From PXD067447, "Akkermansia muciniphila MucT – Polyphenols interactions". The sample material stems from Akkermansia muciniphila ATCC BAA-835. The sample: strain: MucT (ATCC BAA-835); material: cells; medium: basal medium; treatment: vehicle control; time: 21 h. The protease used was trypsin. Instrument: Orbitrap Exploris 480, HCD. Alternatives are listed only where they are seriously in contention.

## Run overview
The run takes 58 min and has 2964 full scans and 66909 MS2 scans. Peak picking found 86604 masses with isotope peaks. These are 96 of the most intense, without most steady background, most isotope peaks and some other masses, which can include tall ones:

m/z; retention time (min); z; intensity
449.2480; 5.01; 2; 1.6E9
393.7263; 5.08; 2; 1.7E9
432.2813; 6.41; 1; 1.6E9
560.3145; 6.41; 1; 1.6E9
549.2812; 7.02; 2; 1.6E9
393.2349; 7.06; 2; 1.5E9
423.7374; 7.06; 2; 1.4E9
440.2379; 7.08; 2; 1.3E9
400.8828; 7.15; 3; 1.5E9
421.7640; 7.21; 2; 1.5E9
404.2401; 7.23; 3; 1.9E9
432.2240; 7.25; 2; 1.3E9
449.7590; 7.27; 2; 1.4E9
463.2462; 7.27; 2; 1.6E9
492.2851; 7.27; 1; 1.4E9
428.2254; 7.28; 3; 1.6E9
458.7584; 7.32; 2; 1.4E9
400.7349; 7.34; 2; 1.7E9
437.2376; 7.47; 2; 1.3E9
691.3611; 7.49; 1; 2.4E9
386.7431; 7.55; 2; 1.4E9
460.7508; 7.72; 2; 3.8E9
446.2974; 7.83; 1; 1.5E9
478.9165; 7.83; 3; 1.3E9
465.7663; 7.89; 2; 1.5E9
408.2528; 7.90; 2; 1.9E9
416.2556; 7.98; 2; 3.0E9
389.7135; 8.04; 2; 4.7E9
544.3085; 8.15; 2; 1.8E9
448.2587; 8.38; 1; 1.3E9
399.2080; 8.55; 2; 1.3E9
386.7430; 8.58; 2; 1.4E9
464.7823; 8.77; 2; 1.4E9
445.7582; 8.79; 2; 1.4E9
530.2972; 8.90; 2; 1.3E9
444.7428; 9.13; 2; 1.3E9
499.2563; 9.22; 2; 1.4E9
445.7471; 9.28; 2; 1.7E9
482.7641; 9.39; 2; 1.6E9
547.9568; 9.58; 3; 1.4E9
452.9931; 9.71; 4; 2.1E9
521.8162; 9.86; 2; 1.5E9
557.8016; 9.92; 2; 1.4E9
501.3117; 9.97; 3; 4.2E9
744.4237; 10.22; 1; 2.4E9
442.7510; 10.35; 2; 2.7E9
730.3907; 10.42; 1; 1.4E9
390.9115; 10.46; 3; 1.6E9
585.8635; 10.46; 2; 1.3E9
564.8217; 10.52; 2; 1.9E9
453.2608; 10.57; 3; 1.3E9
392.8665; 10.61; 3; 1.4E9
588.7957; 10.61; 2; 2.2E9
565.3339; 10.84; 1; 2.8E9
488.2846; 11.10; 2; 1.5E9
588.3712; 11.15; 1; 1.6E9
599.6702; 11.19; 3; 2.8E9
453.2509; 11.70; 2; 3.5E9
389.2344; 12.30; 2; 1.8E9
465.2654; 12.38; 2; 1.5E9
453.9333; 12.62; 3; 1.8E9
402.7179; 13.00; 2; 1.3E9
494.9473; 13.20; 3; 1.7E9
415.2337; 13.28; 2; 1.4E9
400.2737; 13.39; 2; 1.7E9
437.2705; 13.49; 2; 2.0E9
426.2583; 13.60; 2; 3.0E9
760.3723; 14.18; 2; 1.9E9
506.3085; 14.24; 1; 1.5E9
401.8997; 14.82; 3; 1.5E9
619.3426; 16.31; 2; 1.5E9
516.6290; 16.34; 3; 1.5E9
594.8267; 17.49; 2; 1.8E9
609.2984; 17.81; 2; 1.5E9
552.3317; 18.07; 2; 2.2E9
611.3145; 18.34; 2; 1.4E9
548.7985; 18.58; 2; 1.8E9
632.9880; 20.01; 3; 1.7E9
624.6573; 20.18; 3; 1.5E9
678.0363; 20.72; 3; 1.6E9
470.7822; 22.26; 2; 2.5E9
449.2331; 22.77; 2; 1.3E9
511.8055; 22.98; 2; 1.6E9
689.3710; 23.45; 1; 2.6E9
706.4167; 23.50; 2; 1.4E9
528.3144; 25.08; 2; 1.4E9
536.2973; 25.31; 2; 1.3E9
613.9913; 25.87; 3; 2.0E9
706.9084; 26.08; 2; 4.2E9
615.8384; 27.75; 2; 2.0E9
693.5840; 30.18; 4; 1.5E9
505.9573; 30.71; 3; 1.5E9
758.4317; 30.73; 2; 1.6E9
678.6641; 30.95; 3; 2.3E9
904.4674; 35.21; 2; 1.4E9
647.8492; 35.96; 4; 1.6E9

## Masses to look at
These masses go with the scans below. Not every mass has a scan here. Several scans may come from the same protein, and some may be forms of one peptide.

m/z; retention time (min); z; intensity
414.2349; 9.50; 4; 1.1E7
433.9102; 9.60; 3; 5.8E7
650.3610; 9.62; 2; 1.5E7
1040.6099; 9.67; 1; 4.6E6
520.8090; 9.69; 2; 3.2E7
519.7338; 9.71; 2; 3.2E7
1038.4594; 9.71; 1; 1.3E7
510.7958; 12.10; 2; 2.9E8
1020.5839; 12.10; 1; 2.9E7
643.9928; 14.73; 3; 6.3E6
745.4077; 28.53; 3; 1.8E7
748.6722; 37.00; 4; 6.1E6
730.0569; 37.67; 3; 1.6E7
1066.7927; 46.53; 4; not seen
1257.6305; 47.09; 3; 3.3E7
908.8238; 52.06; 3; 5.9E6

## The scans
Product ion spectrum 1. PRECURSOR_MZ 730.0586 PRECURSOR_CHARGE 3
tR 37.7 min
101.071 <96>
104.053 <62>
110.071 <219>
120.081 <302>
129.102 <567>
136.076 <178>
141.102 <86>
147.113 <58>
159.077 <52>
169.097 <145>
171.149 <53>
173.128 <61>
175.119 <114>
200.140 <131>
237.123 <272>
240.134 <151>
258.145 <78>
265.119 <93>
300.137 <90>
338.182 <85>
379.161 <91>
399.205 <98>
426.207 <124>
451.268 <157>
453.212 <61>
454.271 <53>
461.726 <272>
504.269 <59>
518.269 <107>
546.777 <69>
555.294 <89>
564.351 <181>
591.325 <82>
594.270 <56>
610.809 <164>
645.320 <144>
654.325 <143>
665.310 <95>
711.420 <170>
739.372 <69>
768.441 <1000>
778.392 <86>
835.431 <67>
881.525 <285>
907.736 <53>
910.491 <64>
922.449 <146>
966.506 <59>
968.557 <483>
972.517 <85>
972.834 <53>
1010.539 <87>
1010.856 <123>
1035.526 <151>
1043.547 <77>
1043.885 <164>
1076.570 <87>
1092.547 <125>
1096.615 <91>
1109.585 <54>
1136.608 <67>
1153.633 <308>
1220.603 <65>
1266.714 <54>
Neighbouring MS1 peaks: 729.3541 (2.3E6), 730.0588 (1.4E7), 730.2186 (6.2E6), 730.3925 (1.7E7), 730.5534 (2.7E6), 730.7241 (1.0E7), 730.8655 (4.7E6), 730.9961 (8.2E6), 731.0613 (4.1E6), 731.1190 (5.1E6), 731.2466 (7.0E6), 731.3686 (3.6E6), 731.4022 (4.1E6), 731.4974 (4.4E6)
Peak annotations: 175.119 (y1), 338.182 (y2), 451.268 (y3), 564.351 (y4), 711.420 (y5), 768.441 (y6), 881.525 (y7), 968.557 (y8), 1096.615 (y9), 1153.633 (y10), 1266.714 (y11), 258.145 (b2), 454.271 (b4), 591.325 (b5), 426.207 (b7++), 922.449 (b8), 461.726 (b8++), 1035.526 (b9), 518.269 (b9++), 1092.547 (b10), 546.777 (b10++), 1220.603 (b11), 610.809 (b11++), 654.325 (b12++), 739.372 (b14++), 1136.608 (y10-NH3), 240.134 (b2-H2O), 169.097 (b3-H2O++), 453.212 (b8-NH3++), 645.320 (b12-H2O++), 594.270 (internal PVHME), 665.310 (internal PVHMEA), 101.071 (Q immonium), 104.053 (M immonium), 110.071 (H immonium), 120.081 (F immonium), 136.076 (Y immonium)
Peptide call: KEPVHMEALGQSLGFILYR
Posterior probability: 99%
From: Beta-galactosidase (Amuc_1686, B2UM60)

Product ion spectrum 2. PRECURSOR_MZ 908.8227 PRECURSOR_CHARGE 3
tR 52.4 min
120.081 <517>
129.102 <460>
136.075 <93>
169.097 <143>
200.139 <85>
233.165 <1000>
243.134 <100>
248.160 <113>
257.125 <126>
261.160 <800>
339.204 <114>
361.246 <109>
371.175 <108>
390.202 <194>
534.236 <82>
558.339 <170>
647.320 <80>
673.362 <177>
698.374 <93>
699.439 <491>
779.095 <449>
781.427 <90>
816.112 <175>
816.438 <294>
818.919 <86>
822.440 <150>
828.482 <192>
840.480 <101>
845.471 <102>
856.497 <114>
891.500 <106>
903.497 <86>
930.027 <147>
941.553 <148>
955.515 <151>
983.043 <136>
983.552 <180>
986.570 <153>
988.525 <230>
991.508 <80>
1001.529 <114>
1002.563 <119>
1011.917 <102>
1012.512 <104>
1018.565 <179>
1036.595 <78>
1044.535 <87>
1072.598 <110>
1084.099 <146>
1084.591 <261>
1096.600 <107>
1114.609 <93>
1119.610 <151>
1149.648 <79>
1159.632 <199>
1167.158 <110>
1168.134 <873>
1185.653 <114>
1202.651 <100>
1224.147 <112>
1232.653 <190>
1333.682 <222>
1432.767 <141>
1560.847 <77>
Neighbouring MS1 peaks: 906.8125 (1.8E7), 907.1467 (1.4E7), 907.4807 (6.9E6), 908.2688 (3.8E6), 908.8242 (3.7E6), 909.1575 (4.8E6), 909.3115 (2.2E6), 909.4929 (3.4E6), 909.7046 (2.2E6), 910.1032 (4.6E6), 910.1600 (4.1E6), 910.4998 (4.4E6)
Peak annotations: 248.160 (y2), 361.246 (y3), 699.439 (y6), 828.482 (y7), 941.553 (y8), 1072.598 (y9), 1159.632 (y10), 1333.682 (y11), 1432.767 (y12), 1560.847 (y13), 983.043 (y16++), 1018.565 (y17++), 1084.099 (y18++), 1119.610 (y19++), 1168.134 (y20++), 779.095 (y20+++), 1232.653 (y21++), 261.160 (b2), 390.202 (b3), 129.102 (y1-H2O), 1224.147 (y21-NH3++), 233.165 (a2), 169.097 (internal PA), 243.134 (internal LE), 339.204 (internal PLQ), 371.175 (internal PAMA), 534.236 (internal PAMAY), 647.320 (internal PAMAYL), 120.081 (F immonium), 136.075 (Y immonium), 983.552 (y16++ iso1), 1084.591 (y18++ iso1)
Peptide call: FLEPAMAYLKKVC[+71.0371]SMLEPLQITK
Posterior probability: 75%
From: Beta-galactosidase (Amuc_1686, B2UM60), if the peptide is right

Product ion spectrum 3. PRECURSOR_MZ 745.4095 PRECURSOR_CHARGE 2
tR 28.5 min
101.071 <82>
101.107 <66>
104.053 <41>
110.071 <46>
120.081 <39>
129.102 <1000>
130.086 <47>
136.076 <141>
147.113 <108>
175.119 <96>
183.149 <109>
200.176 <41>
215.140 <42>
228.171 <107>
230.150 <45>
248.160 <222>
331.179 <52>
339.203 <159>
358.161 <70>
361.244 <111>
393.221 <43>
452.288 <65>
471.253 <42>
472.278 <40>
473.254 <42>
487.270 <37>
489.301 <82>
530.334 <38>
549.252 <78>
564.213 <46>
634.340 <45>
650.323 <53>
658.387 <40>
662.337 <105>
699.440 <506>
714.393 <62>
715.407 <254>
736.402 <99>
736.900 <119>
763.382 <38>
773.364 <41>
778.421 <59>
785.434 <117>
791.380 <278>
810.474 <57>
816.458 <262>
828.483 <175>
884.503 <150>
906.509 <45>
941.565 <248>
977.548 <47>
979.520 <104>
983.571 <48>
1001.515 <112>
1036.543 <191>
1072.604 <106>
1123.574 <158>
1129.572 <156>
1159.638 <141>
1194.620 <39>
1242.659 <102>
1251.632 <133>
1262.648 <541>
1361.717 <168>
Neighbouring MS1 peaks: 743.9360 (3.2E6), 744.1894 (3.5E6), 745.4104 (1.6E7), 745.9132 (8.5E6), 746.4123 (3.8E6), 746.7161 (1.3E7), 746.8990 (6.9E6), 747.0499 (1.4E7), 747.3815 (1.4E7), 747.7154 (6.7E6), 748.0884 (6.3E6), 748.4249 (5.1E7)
Peak annotations: 147.113 (y1), 248.160 (y2), 361.244 (y3), 489.301 (y4), 699.440 (y6), 828.483 (y7), 941.565 (y8), 1072.604 (y9), 1159.638 (y10), 1262.648 (y11), 1361.717 (y12), 228.171 (b2), 331.179 (b3), 549.252 (b5), 662.337 (b6), 791.380 (b7), 1001.515 (b9), 1129.572 (b10), 1242.659 (b11), 129.102 (y1-H2O), 130.086 (y1-NH3), 230.150 (y2-H2O), 472.278 (y4-NH3), 810.474 (y7-H2O), 773.364 (b7-H2O), 101.107 (a1), 200.176 (a2), 634.340 (a6), 763.382 (a7), 736.402 (p-H2O++), 736.900 (p-NH3++), 215.140 (internal IT), 339.203 (internal PLQ), 452.288 (internal PLQI), 101.071 (Q immonium), 104.053 (M immonium)
Peptide call: KVCSMLEPLQITK
Posterior probability: 99%
From: Beta-galactosidase (Amuc_1686, B2UM60)
Likely also present: MKQVQVAVVGASGYTGQELLR, 3+, precursor 745.40. Ions: 175.119 (y1), 487.270 (b4), 658.387 (y5), 714.393 (b6), 715.407 (y6), 785.434 (b7), 816.458 (y7), 884.503 (b8), 979.520 (y8), 983.571 (b9), 1036.543 (y9), 1123.574 (y10), 1251.632 (y12)

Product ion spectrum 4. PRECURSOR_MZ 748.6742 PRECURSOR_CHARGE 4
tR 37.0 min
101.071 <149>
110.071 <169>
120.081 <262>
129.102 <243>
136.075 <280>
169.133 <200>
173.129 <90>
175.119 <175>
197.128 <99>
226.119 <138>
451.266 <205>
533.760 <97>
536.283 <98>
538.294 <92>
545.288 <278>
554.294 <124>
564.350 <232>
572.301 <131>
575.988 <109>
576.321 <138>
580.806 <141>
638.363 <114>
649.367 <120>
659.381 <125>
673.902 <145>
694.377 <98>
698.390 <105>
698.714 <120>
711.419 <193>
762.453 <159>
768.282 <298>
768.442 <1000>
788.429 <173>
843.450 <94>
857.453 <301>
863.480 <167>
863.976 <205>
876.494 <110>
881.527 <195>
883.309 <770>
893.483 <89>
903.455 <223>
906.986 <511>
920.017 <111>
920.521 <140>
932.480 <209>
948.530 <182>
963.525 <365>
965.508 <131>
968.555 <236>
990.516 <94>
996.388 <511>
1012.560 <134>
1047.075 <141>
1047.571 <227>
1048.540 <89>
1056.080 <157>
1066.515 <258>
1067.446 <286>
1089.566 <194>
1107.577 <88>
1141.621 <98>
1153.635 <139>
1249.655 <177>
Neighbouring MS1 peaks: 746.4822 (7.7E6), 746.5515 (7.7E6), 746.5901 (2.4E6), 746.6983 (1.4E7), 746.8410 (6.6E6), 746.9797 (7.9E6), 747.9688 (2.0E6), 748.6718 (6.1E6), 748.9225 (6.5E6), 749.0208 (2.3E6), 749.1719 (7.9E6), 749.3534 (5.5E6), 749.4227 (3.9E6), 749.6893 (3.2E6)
Relative to scan 1, the neutral mass is about 803.51 Da heavier. The peaks in common include scan 1's y1, y3, y4, y5, y6, y7, y8 and y10. Shifted by that mass, divided by the ion's charge: that scan's b8++ to 863.480 (b15++ here), b9++ to 920.017 (b16++ here), b10++ to 948.530 (b17++ here), b11++ to 1012.560 (b18++ here), b12++ to 1056.080 (b19++ here).
Peak annotations: 175.119 (y1), 451.266 (y3), 564.350 (y4), 711.419 (y5), 768.442 (y6), 881.527 (y7), 968.555 (y8), 1153.635 (y10), 863.480 (b15++), 575.988 (b15+++), 920.017 (b16++), 948.530 (b17++), 1012.560 (b18++), 1056.080 (b19++), 1047.075 (b19-H2O++), 1047.571 (b19-NH3++), 101.071 (Q immonium), 110.071 (H immonium), 120.081 (F immonium), 136.075 (Y immonium), 576.321 (b15+++ iso1), 863.976 (b15++ iso1), 920.521 (b16++ iso1)
Peptide call: LPQPVIRKEPVHMEALGQSLGFILYR
Posterior probability: 90%
From: Beta-galactosidase (Amuc_1686, B2UM60)

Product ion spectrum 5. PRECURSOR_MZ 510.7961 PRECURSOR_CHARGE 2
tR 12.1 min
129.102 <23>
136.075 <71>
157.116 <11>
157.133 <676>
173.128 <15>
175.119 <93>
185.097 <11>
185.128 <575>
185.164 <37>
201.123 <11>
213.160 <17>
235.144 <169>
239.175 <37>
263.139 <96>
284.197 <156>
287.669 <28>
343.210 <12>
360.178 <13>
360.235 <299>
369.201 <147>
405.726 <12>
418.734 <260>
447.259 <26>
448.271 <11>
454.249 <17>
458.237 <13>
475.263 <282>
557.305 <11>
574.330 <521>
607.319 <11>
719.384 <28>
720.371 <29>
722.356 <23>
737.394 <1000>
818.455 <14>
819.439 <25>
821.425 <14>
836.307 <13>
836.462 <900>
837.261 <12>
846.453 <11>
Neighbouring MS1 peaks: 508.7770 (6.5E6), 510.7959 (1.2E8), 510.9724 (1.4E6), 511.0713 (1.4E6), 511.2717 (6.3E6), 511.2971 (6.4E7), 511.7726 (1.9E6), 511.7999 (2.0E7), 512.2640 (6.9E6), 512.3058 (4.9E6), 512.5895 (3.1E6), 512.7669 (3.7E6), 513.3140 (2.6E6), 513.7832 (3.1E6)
Peak annotations: 175.119 (y1), 360.235 (y3), 475.263 (y4), 574.330 (y5), 287.669 (y5++), 737.394 (y6), 369.201 (y6++), 836.462 (y7), 418.734 (y7++), 185.128 (b2), 284.197 (b3), 447.259 (b4), 343.210 (y3-NH3), 458.237 (y4-NH3), 557.305 (y5-NH3), 719.384 (y6-H2O), 720.371 (y6-NH3), 818.455 (y7-H2O), 819.439 (y7-NH3), 157.133 (a2), 185.164 (internal IV-CO), 213.160 (internal IV), 235.144 (internal VY-CO), 263.139 (internal VY), 136.075 (Y immonium)
Peptide call: AIVYVDGKR
Posterior probability: 99%
From: Beta-galactosidase (Amuc_1686, B2UM60)

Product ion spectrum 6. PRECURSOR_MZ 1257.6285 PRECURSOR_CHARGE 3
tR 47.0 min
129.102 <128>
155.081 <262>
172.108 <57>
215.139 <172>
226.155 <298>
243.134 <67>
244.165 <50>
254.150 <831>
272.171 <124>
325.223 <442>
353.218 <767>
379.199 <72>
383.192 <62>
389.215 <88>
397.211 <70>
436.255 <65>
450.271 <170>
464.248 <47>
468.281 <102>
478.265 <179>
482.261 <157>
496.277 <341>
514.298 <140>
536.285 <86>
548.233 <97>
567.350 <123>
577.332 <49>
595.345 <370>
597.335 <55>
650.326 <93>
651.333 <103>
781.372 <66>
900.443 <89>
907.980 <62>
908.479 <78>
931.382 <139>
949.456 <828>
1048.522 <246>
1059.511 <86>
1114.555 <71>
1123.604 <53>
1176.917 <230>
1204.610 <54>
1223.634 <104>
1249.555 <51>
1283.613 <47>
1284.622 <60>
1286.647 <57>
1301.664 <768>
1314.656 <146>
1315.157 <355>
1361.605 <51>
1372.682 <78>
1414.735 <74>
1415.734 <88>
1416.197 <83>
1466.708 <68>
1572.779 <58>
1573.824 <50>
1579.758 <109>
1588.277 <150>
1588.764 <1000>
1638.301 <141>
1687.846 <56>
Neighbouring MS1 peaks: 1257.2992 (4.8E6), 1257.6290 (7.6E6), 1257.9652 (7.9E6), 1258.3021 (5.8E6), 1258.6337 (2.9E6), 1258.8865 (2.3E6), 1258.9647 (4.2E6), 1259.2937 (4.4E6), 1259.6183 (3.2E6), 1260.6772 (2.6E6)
Peak annotations: 389.215 (y5), 536.285 (y6), 650.326 (y7), 781.372 (y8), 949.456 (y10), 1048.522 (y11), 1204.610 (y13), 1301.664 (y14), 651.333 (y14++), 1414.735 (y15), 1687.846 (y18), 908.479 (y19++), 1286.647 (y25++), 1315.157 (y26++), 1372.682 (y27++), 1416.197 (y28++), 1466.708 (y29++), 1588.764 (y31++), 1638.301 (y32++), 1176.917 (y35+++), 243.134 (b2), 397.211 (b4), 496.277 (b5), 595.345 (b6), 129.102 (y1-H2O), 1284.622 (y14-NH3), 1114.555 (y22-H2O++), 1579.758 (y31-H2O++), 379.199 (b4-H2O), 478.265 (b5-H2O), 577.332 (b6-H2O), 215.139 (a2), 468.281 (a5), 567.350 (a6), 155.081 (internal PG), 254.150 (internal PGV), 353.218 (internal PGVV), 450.271 (internal PGVVP), 548.233 (internal PFTSD), 1415.734 (y15 iso1)
Peptide call: ELPGVVPFTSDGPNDWMIKN[+0.9840]GTLPGVVPAMNFGGGAK
Posterior probability: 90%
From: Beta-galactosidase (Amuc_1686, B2UM60)

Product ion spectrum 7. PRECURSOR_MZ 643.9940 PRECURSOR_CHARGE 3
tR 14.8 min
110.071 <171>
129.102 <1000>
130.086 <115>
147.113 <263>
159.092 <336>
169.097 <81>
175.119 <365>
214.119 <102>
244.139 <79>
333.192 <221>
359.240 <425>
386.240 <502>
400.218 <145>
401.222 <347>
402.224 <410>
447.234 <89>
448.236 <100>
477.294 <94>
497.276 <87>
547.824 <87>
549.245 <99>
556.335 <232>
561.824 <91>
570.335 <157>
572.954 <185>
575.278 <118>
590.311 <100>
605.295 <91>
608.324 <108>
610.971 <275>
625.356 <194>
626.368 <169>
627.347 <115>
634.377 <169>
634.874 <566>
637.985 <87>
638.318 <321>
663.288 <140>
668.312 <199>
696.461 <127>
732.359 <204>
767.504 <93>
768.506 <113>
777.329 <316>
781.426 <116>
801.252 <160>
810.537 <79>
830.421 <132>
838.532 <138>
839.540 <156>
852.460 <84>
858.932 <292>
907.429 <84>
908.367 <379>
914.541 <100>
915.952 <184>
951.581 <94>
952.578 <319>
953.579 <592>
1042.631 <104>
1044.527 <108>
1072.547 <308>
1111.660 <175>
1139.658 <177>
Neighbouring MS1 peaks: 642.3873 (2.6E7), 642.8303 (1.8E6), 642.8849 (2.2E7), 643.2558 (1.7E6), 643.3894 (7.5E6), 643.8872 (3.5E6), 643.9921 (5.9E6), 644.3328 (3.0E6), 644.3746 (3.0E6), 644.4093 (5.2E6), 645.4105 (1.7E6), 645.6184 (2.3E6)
Peak annotations: 175.119 (y1), 549.245 (y4), 663.288 (y5), 777.329 (y6), 908.367 (y7), 575.278 (y9++), 668.312 (y11++), 732.359 (y12++), 830.421 (y14++), 858.932 (y15++), 572.954 (y15+++), 915.952 (y16++), 610.971 (y16+++), 214.119 (b2), 781.426 (b8), 907.429 (y16-NH3++), 637.985 (p-H2O+++), 638.318 (p-NH3+++)
Peptide call: VNGPVKGELKMNNMQDR
Posterior probability: 99%
From: Beta-galactosidase (Amuc_1686, B2UM60)

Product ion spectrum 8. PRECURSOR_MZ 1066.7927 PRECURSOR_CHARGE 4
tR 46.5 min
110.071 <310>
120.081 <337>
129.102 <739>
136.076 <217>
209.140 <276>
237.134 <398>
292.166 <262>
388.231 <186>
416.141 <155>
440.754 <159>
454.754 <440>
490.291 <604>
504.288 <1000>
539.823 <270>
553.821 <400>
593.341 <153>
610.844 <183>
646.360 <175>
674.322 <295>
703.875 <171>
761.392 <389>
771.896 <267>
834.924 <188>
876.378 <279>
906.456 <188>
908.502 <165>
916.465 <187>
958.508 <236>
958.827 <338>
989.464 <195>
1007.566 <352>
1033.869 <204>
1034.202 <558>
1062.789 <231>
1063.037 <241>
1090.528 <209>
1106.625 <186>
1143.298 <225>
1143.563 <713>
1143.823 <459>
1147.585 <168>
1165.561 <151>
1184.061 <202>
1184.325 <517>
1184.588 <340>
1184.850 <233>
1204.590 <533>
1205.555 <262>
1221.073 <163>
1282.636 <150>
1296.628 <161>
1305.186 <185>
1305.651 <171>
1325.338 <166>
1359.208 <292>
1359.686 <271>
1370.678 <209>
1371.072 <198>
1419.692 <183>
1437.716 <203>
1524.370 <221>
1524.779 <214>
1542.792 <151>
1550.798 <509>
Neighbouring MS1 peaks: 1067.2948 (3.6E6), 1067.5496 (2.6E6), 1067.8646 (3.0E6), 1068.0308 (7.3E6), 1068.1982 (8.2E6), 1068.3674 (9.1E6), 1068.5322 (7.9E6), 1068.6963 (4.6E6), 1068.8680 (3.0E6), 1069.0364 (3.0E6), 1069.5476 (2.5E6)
Peak annotations: 1204.590 (y21++), 1033.869 (y28+++), 292.166 (b2), 1165.561 (b10), 129.102 (y1-H2O), 1542.792 (y14-NH3), 771.896 (y14-NH3++), 110.071 (H immonium), 120.081 (F immonium), 136.076 (Y immonium), 1034.202 (y28+++ iso1)
Peptide call: YKQDSCDIVIPSGLHTVDIFVENMGRINFGGQIQGERK
Posterior probability: 60%
From: Beta-galactosidase (Amuc_1686, B2UM60), if the peptide is right

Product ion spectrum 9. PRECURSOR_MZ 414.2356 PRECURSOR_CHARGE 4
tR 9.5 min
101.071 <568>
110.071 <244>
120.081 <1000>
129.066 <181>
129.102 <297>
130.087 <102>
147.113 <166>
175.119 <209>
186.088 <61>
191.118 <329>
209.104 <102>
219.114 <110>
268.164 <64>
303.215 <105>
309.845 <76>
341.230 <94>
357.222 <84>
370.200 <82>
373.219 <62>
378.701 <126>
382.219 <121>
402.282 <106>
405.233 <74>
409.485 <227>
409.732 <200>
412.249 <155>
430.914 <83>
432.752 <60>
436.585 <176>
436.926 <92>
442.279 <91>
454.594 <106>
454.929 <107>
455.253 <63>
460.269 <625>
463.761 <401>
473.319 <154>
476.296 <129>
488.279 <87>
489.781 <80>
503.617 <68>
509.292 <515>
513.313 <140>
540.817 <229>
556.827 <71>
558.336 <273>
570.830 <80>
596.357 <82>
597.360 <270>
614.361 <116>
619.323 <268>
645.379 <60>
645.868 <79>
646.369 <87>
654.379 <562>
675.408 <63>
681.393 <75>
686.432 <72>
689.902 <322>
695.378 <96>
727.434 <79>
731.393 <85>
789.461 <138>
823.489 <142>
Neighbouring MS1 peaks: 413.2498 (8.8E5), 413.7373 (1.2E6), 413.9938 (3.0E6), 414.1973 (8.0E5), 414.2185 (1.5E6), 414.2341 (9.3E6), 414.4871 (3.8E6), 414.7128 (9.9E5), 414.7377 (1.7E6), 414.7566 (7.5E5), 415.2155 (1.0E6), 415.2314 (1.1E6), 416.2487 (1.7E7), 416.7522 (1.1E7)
Peak annotations: 175.119 (y1), 373.219 (y3), 558.336 (y5), 686.432 (y6), 823.489 (y7), 412.249 (y7++), 476.296 (y8++), 540.817 (y9++), 597.360 (y10++), 654.379 (y11++), 436.585 (y11+++), 689.902 (y12++), 460.269 (y12+++), 509.292 (y13+++), 382.219 (y13++++), 129.066 (b2), 645.379 (y11-H2O++), 645.868 (y11-NH3++), 681.393 (y12-NH3++), 101.071 (a2), 409.732 (p-H2O++++), 186.088 (internal AN), 191.118 (internal AF-CO), 219.114 (internal AF), 110.071 (H immonium), 120.081 (F immonium), 646.369 (y11-NH3++ iso1)
Peptide call: GAFANLEKHKGKTPR
Posterior probability: 99%
From: Beta-galactosidase (Amuc_1686, B2UM60)
Likely also present: RLATATIHNTTAVKR, 4+, precursor 413.99. Ions: 303.215 (y2), 341.230 (b3), 402.282 (y3), 442.279 (b4), 473.319 (y4), 513.313 (b5), 614.361 (b6), 789.461 (y7)

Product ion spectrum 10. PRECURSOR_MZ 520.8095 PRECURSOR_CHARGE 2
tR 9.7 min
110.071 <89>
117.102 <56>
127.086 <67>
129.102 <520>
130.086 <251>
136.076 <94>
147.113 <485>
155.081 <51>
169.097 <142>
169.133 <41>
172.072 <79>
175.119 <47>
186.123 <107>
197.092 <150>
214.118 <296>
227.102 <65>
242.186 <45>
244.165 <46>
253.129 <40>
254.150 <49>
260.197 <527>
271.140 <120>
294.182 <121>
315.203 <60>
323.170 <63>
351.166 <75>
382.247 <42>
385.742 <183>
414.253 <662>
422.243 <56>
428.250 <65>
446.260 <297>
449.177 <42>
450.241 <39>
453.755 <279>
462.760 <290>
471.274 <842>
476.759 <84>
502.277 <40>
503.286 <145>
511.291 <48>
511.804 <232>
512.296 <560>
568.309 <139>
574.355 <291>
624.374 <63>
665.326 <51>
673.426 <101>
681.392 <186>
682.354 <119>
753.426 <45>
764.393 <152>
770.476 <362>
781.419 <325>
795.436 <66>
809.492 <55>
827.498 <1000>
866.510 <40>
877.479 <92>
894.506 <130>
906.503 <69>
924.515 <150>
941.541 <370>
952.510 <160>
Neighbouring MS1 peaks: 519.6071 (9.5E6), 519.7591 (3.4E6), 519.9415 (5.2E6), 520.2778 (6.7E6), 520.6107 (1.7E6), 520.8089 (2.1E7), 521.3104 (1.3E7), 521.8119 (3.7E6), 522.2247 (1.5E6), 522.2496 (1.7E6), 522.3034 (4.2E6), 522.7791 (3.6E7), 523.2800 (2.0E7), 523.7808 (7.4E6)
Relative to scan 7, the neutral mass is about 889.36 Da lighter. The peaks in common include scan 7's b2 and b8. Moved by the same mass, divided by the ion's charge: scan 7's y14++ to 385.742 (y7++ here), y15++ to 414.253 (y8++ here), y16++ to 471.274 (y9++ here).
Peak annotations: 147.113 (y1), 260.197 (y2), 446.260 (y4), 574.355 (y5), 673.426 (y6), 770.476 (y7), 385.742 (y7++), 827.498 (y8), 414.253 (y8++), 941.541 (y9), 471.274 (y9++), 214.118 (b2), 271.140 (b3), 781.419 (b8), 894.506 (b9), 129.102 (y1-H2O), 130.086 (y1-NH3), 242.186 (y2-H2O), 428.250 (y4-H2O), 809.492 (y8-H2O), 924.515 (y9-NH3), 462.760 (y9-NH3++), 197.092 (b2-NH3), 253.129 (b3-H2O), 351.166 (b4-NH3), 764.393 (b8-NH3), 877.479 (b9-NH3), 186.123 (a2), 753.426 (a8), 866.510 (a9), 511.804 (p-H2O++), 512.296 (p-NH3++), 127.086 (internal GP-CO), 155.081 (internal GP), 172.072 (internal NG), 254.150 (internal GPV), 382.247 (internal GPVK), 624.374 (internal PVKGEL)
Peptide call: VNGPVKGELK
Posterior probability: 99%
From: Beta-galactosidase (Amuc_1686, B2UM60)

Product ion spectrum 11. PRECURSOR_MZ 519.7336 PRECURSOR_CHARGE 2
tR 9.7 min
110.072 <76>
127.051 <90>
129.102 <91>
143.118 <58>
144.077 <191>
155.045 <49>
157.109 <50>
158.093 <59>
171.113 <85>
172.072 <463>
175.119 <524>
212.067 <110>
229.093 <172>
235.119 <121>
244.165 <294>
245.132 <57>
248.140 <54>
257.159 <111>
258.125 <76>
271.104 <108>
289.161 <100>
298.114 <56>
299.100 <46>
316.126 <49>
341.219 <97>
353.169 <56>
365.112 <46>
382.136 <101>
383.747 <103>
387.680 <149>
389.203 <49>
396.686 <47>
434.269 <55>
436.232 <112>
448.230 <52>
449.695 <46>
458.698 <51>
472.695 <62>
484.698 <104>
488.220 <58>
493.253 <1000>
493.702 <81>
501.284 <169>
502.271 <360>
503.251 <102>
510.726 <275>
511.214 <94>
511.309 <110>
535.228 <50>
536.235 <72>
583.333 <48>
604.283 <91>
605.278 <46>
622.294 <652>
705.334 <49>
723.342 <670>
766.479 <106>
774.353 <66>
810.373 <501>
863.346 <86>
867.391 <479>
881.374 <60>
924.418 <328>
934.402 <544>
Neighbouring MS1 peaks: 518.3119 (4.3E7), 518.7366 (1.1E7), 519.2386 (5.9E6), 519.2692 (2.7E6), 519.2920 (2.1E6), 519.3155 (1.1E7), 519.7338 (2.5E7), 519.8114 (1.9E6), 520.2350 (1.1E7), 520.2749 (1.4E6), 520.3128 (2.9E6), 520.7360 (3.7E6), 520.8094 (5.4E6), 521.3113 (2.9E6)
Peak annotations: 175.119 (y1), 289.161 (y2), 436.232 (y3), 493.253 (y4), 622.294 (y5), 723.342 (y6), 810.373 (y7), 867.391 (y8), 924.418 (y9), 172.072 (b2), 229.093 (b3), 316.126 (b4), 157.109 (y1-H2O), 158.093 (y1-NH3), 604.283 (y5-H2O), 705.334 (y6-H2O), 353.169 (y6-H2O++), 396.686 (y7-H2O++), 155.045 (b2-NH3), 212.067 (b3-NH3), 298.114 (b4-H2O), 299.100 (b4-NH3), 144.077 (a2), 510.726 (p-H2O++), 511.214 (p-NH3++)
Peptide call: NGGSTEGFNR
Posterior probability: 99%
From: Beta-galactosidase (Amuc_1686, B2UM60)

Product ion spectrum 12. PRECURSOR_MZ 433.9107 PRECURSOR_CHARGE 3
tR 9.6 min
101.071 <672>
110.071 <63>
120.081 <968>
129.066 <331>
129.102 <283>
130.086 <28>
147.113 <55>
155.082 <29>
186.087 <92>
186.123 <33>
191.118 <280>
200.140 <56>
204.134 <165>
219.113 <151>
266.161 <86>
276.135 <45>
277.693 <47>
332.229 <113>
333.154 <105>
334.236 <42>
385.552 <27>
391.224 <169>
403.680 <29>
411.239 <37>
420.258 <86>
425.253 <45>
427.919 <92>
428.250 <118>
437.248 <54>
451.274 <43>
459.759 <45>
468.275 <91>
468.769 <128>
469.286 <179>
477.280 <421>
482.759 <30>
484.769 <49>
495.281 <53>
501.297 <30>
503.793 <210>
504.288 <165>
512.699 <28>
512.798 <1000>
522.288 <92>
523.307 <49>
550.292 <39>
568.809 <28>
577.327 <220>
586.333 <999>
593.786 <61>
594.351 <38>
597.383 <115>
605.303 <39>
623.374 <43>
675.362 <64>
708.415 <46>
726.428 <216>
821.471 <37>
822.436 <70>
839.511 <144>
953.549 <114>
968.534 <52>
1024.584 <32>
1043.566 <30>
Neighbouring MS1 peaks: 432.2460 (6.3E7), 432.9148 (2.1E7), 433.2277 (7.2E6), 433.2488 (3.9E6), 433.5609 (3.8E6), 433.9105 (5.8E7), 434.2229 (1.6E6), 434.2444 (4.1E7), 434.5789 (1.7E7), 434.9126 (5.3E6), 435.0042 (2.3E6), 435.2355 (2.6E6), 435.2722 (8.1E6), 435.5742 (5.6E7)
Relative to scan 9, this peptide measures about 354.20 Da lighter. Recurring here: that scan's b2. Shifted by that mass, divided by the ion's charge: that scan's y5 to 204.134 (y2 here), y6 to 332.229 (y3 here), y7 to 469.286 (y4 here), y10++ to 420.258 (y7++ here), y11++ to 477.280 (y8++ here).
Peak annotations: 147.113 (y1), 204.134 (y2), 332.229 (y3), 469.286 (y4), 597.383 (y5), 726.428 (y6), 839.511 (y7), 420.258 (y7++), 953.549 (y8), 477.280 (y8++), 1024.584 (y9), 512.798 (y9++), 586.333 (y10++), 391.224 (y10+++), 129.066 (b2), 276.135 (b3), 129.102 (y1-H2O), 130.086 (y1-NH3), 186.123 (y2-H2O), 451.274 (y4-H2O), 708.415 (y6-H2O), 468.275 (y8-H2O++), 468.769 (y8-NH3++), 503.793 (y9-H2O++), 504.288 (y9-NH3++), 577.327 (y10-H2O++), 101.071 (a2), 186.087 (internal AN), 191.118 (internal AF-CO), 219.113 (internal AF), 266.161 (internal KH), 333.154 (internal FAN), 110.071 (H immonium), 120.081 (F immonium)
Peptide call: GAFANLEKHKGK
Posterior probability: 99%
From: Beta-galactosidase (Amuc_1686, B2UM60)

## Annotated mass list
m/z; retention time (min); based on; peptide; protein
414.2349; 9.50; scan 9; GAFANLEKHKGKTPR; Beta-galactosidase (B2UM60)
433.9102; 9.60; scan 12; GAFANLEKHKGK; Beta-galactosidase (B2UM60)
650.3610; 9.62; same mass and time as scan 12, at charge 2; GAFANLEKHKGK; Beta-galactosidase (B2UM60)
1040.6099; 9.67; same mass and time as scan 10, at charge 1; VNGPVKGELK; Beta-galactosidase (B2UM60)
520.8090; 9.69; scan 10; VNGPVKGELK; Beta-galactosidase (B2UM60)
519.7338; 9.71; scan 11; NGGSTEGFNR; Beta-galactosidase (B2UM60)
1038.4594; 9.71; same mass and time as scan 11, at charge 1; NGGSTEGFNR; Beta-galactosidase (B2UM60)
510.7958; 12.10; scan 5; AIVYVDGKR; Beta-galactosidase (B2UM60)
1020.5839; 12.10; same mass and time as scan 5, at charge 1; AIVYVDGKR; Beta-galactosidase (B2UM60)
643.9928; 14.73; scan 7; VNGPVKGELKMNNMQDR; Beta-galactosidase (B2UM60)
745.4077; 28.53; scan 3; KVCSMLEPLQITK; Beta-galactosidase (B2UM60)
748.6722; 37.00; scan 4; LPQPVIRKEPVHMEALGQSLGFILYR; Beta-galactosidase (B2UM60)
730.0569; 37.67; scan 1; KEPVHMEALGQSLGFILYR; Beta-galactosidase (B2UM60)
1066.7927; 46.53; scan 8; YKQDSCDIVIPSGLHTVDIFVENMGRINFGGQIQGERK (uncertain); Beta-galactosidase (B2UM60), if the peptide is right
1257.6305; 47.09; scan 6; ELPGVVPFTSDGPNDWMIKN[+0.9840]GTLPGVVPAMNFGGGAK; Beta-galactosidase (B2UM60)
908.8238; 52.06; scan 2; FLEPAMAYLKKVC[+71.0371]SMLEPLQITK (uncertain); Beta-galactosidase (B2UM60), if the peptide is right

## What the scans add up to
- Scans 1, 3, 4, 5, 6, 7, 9, 10, 11 and 12: 10 peptides of Beta-galactosidase (Amuc_1686, B2UM60). These scans cover residues 164-176, 209-260, 278-287, 389-414 and 417-442 of its 780 residues. Scans 2 and 8 may belong here too.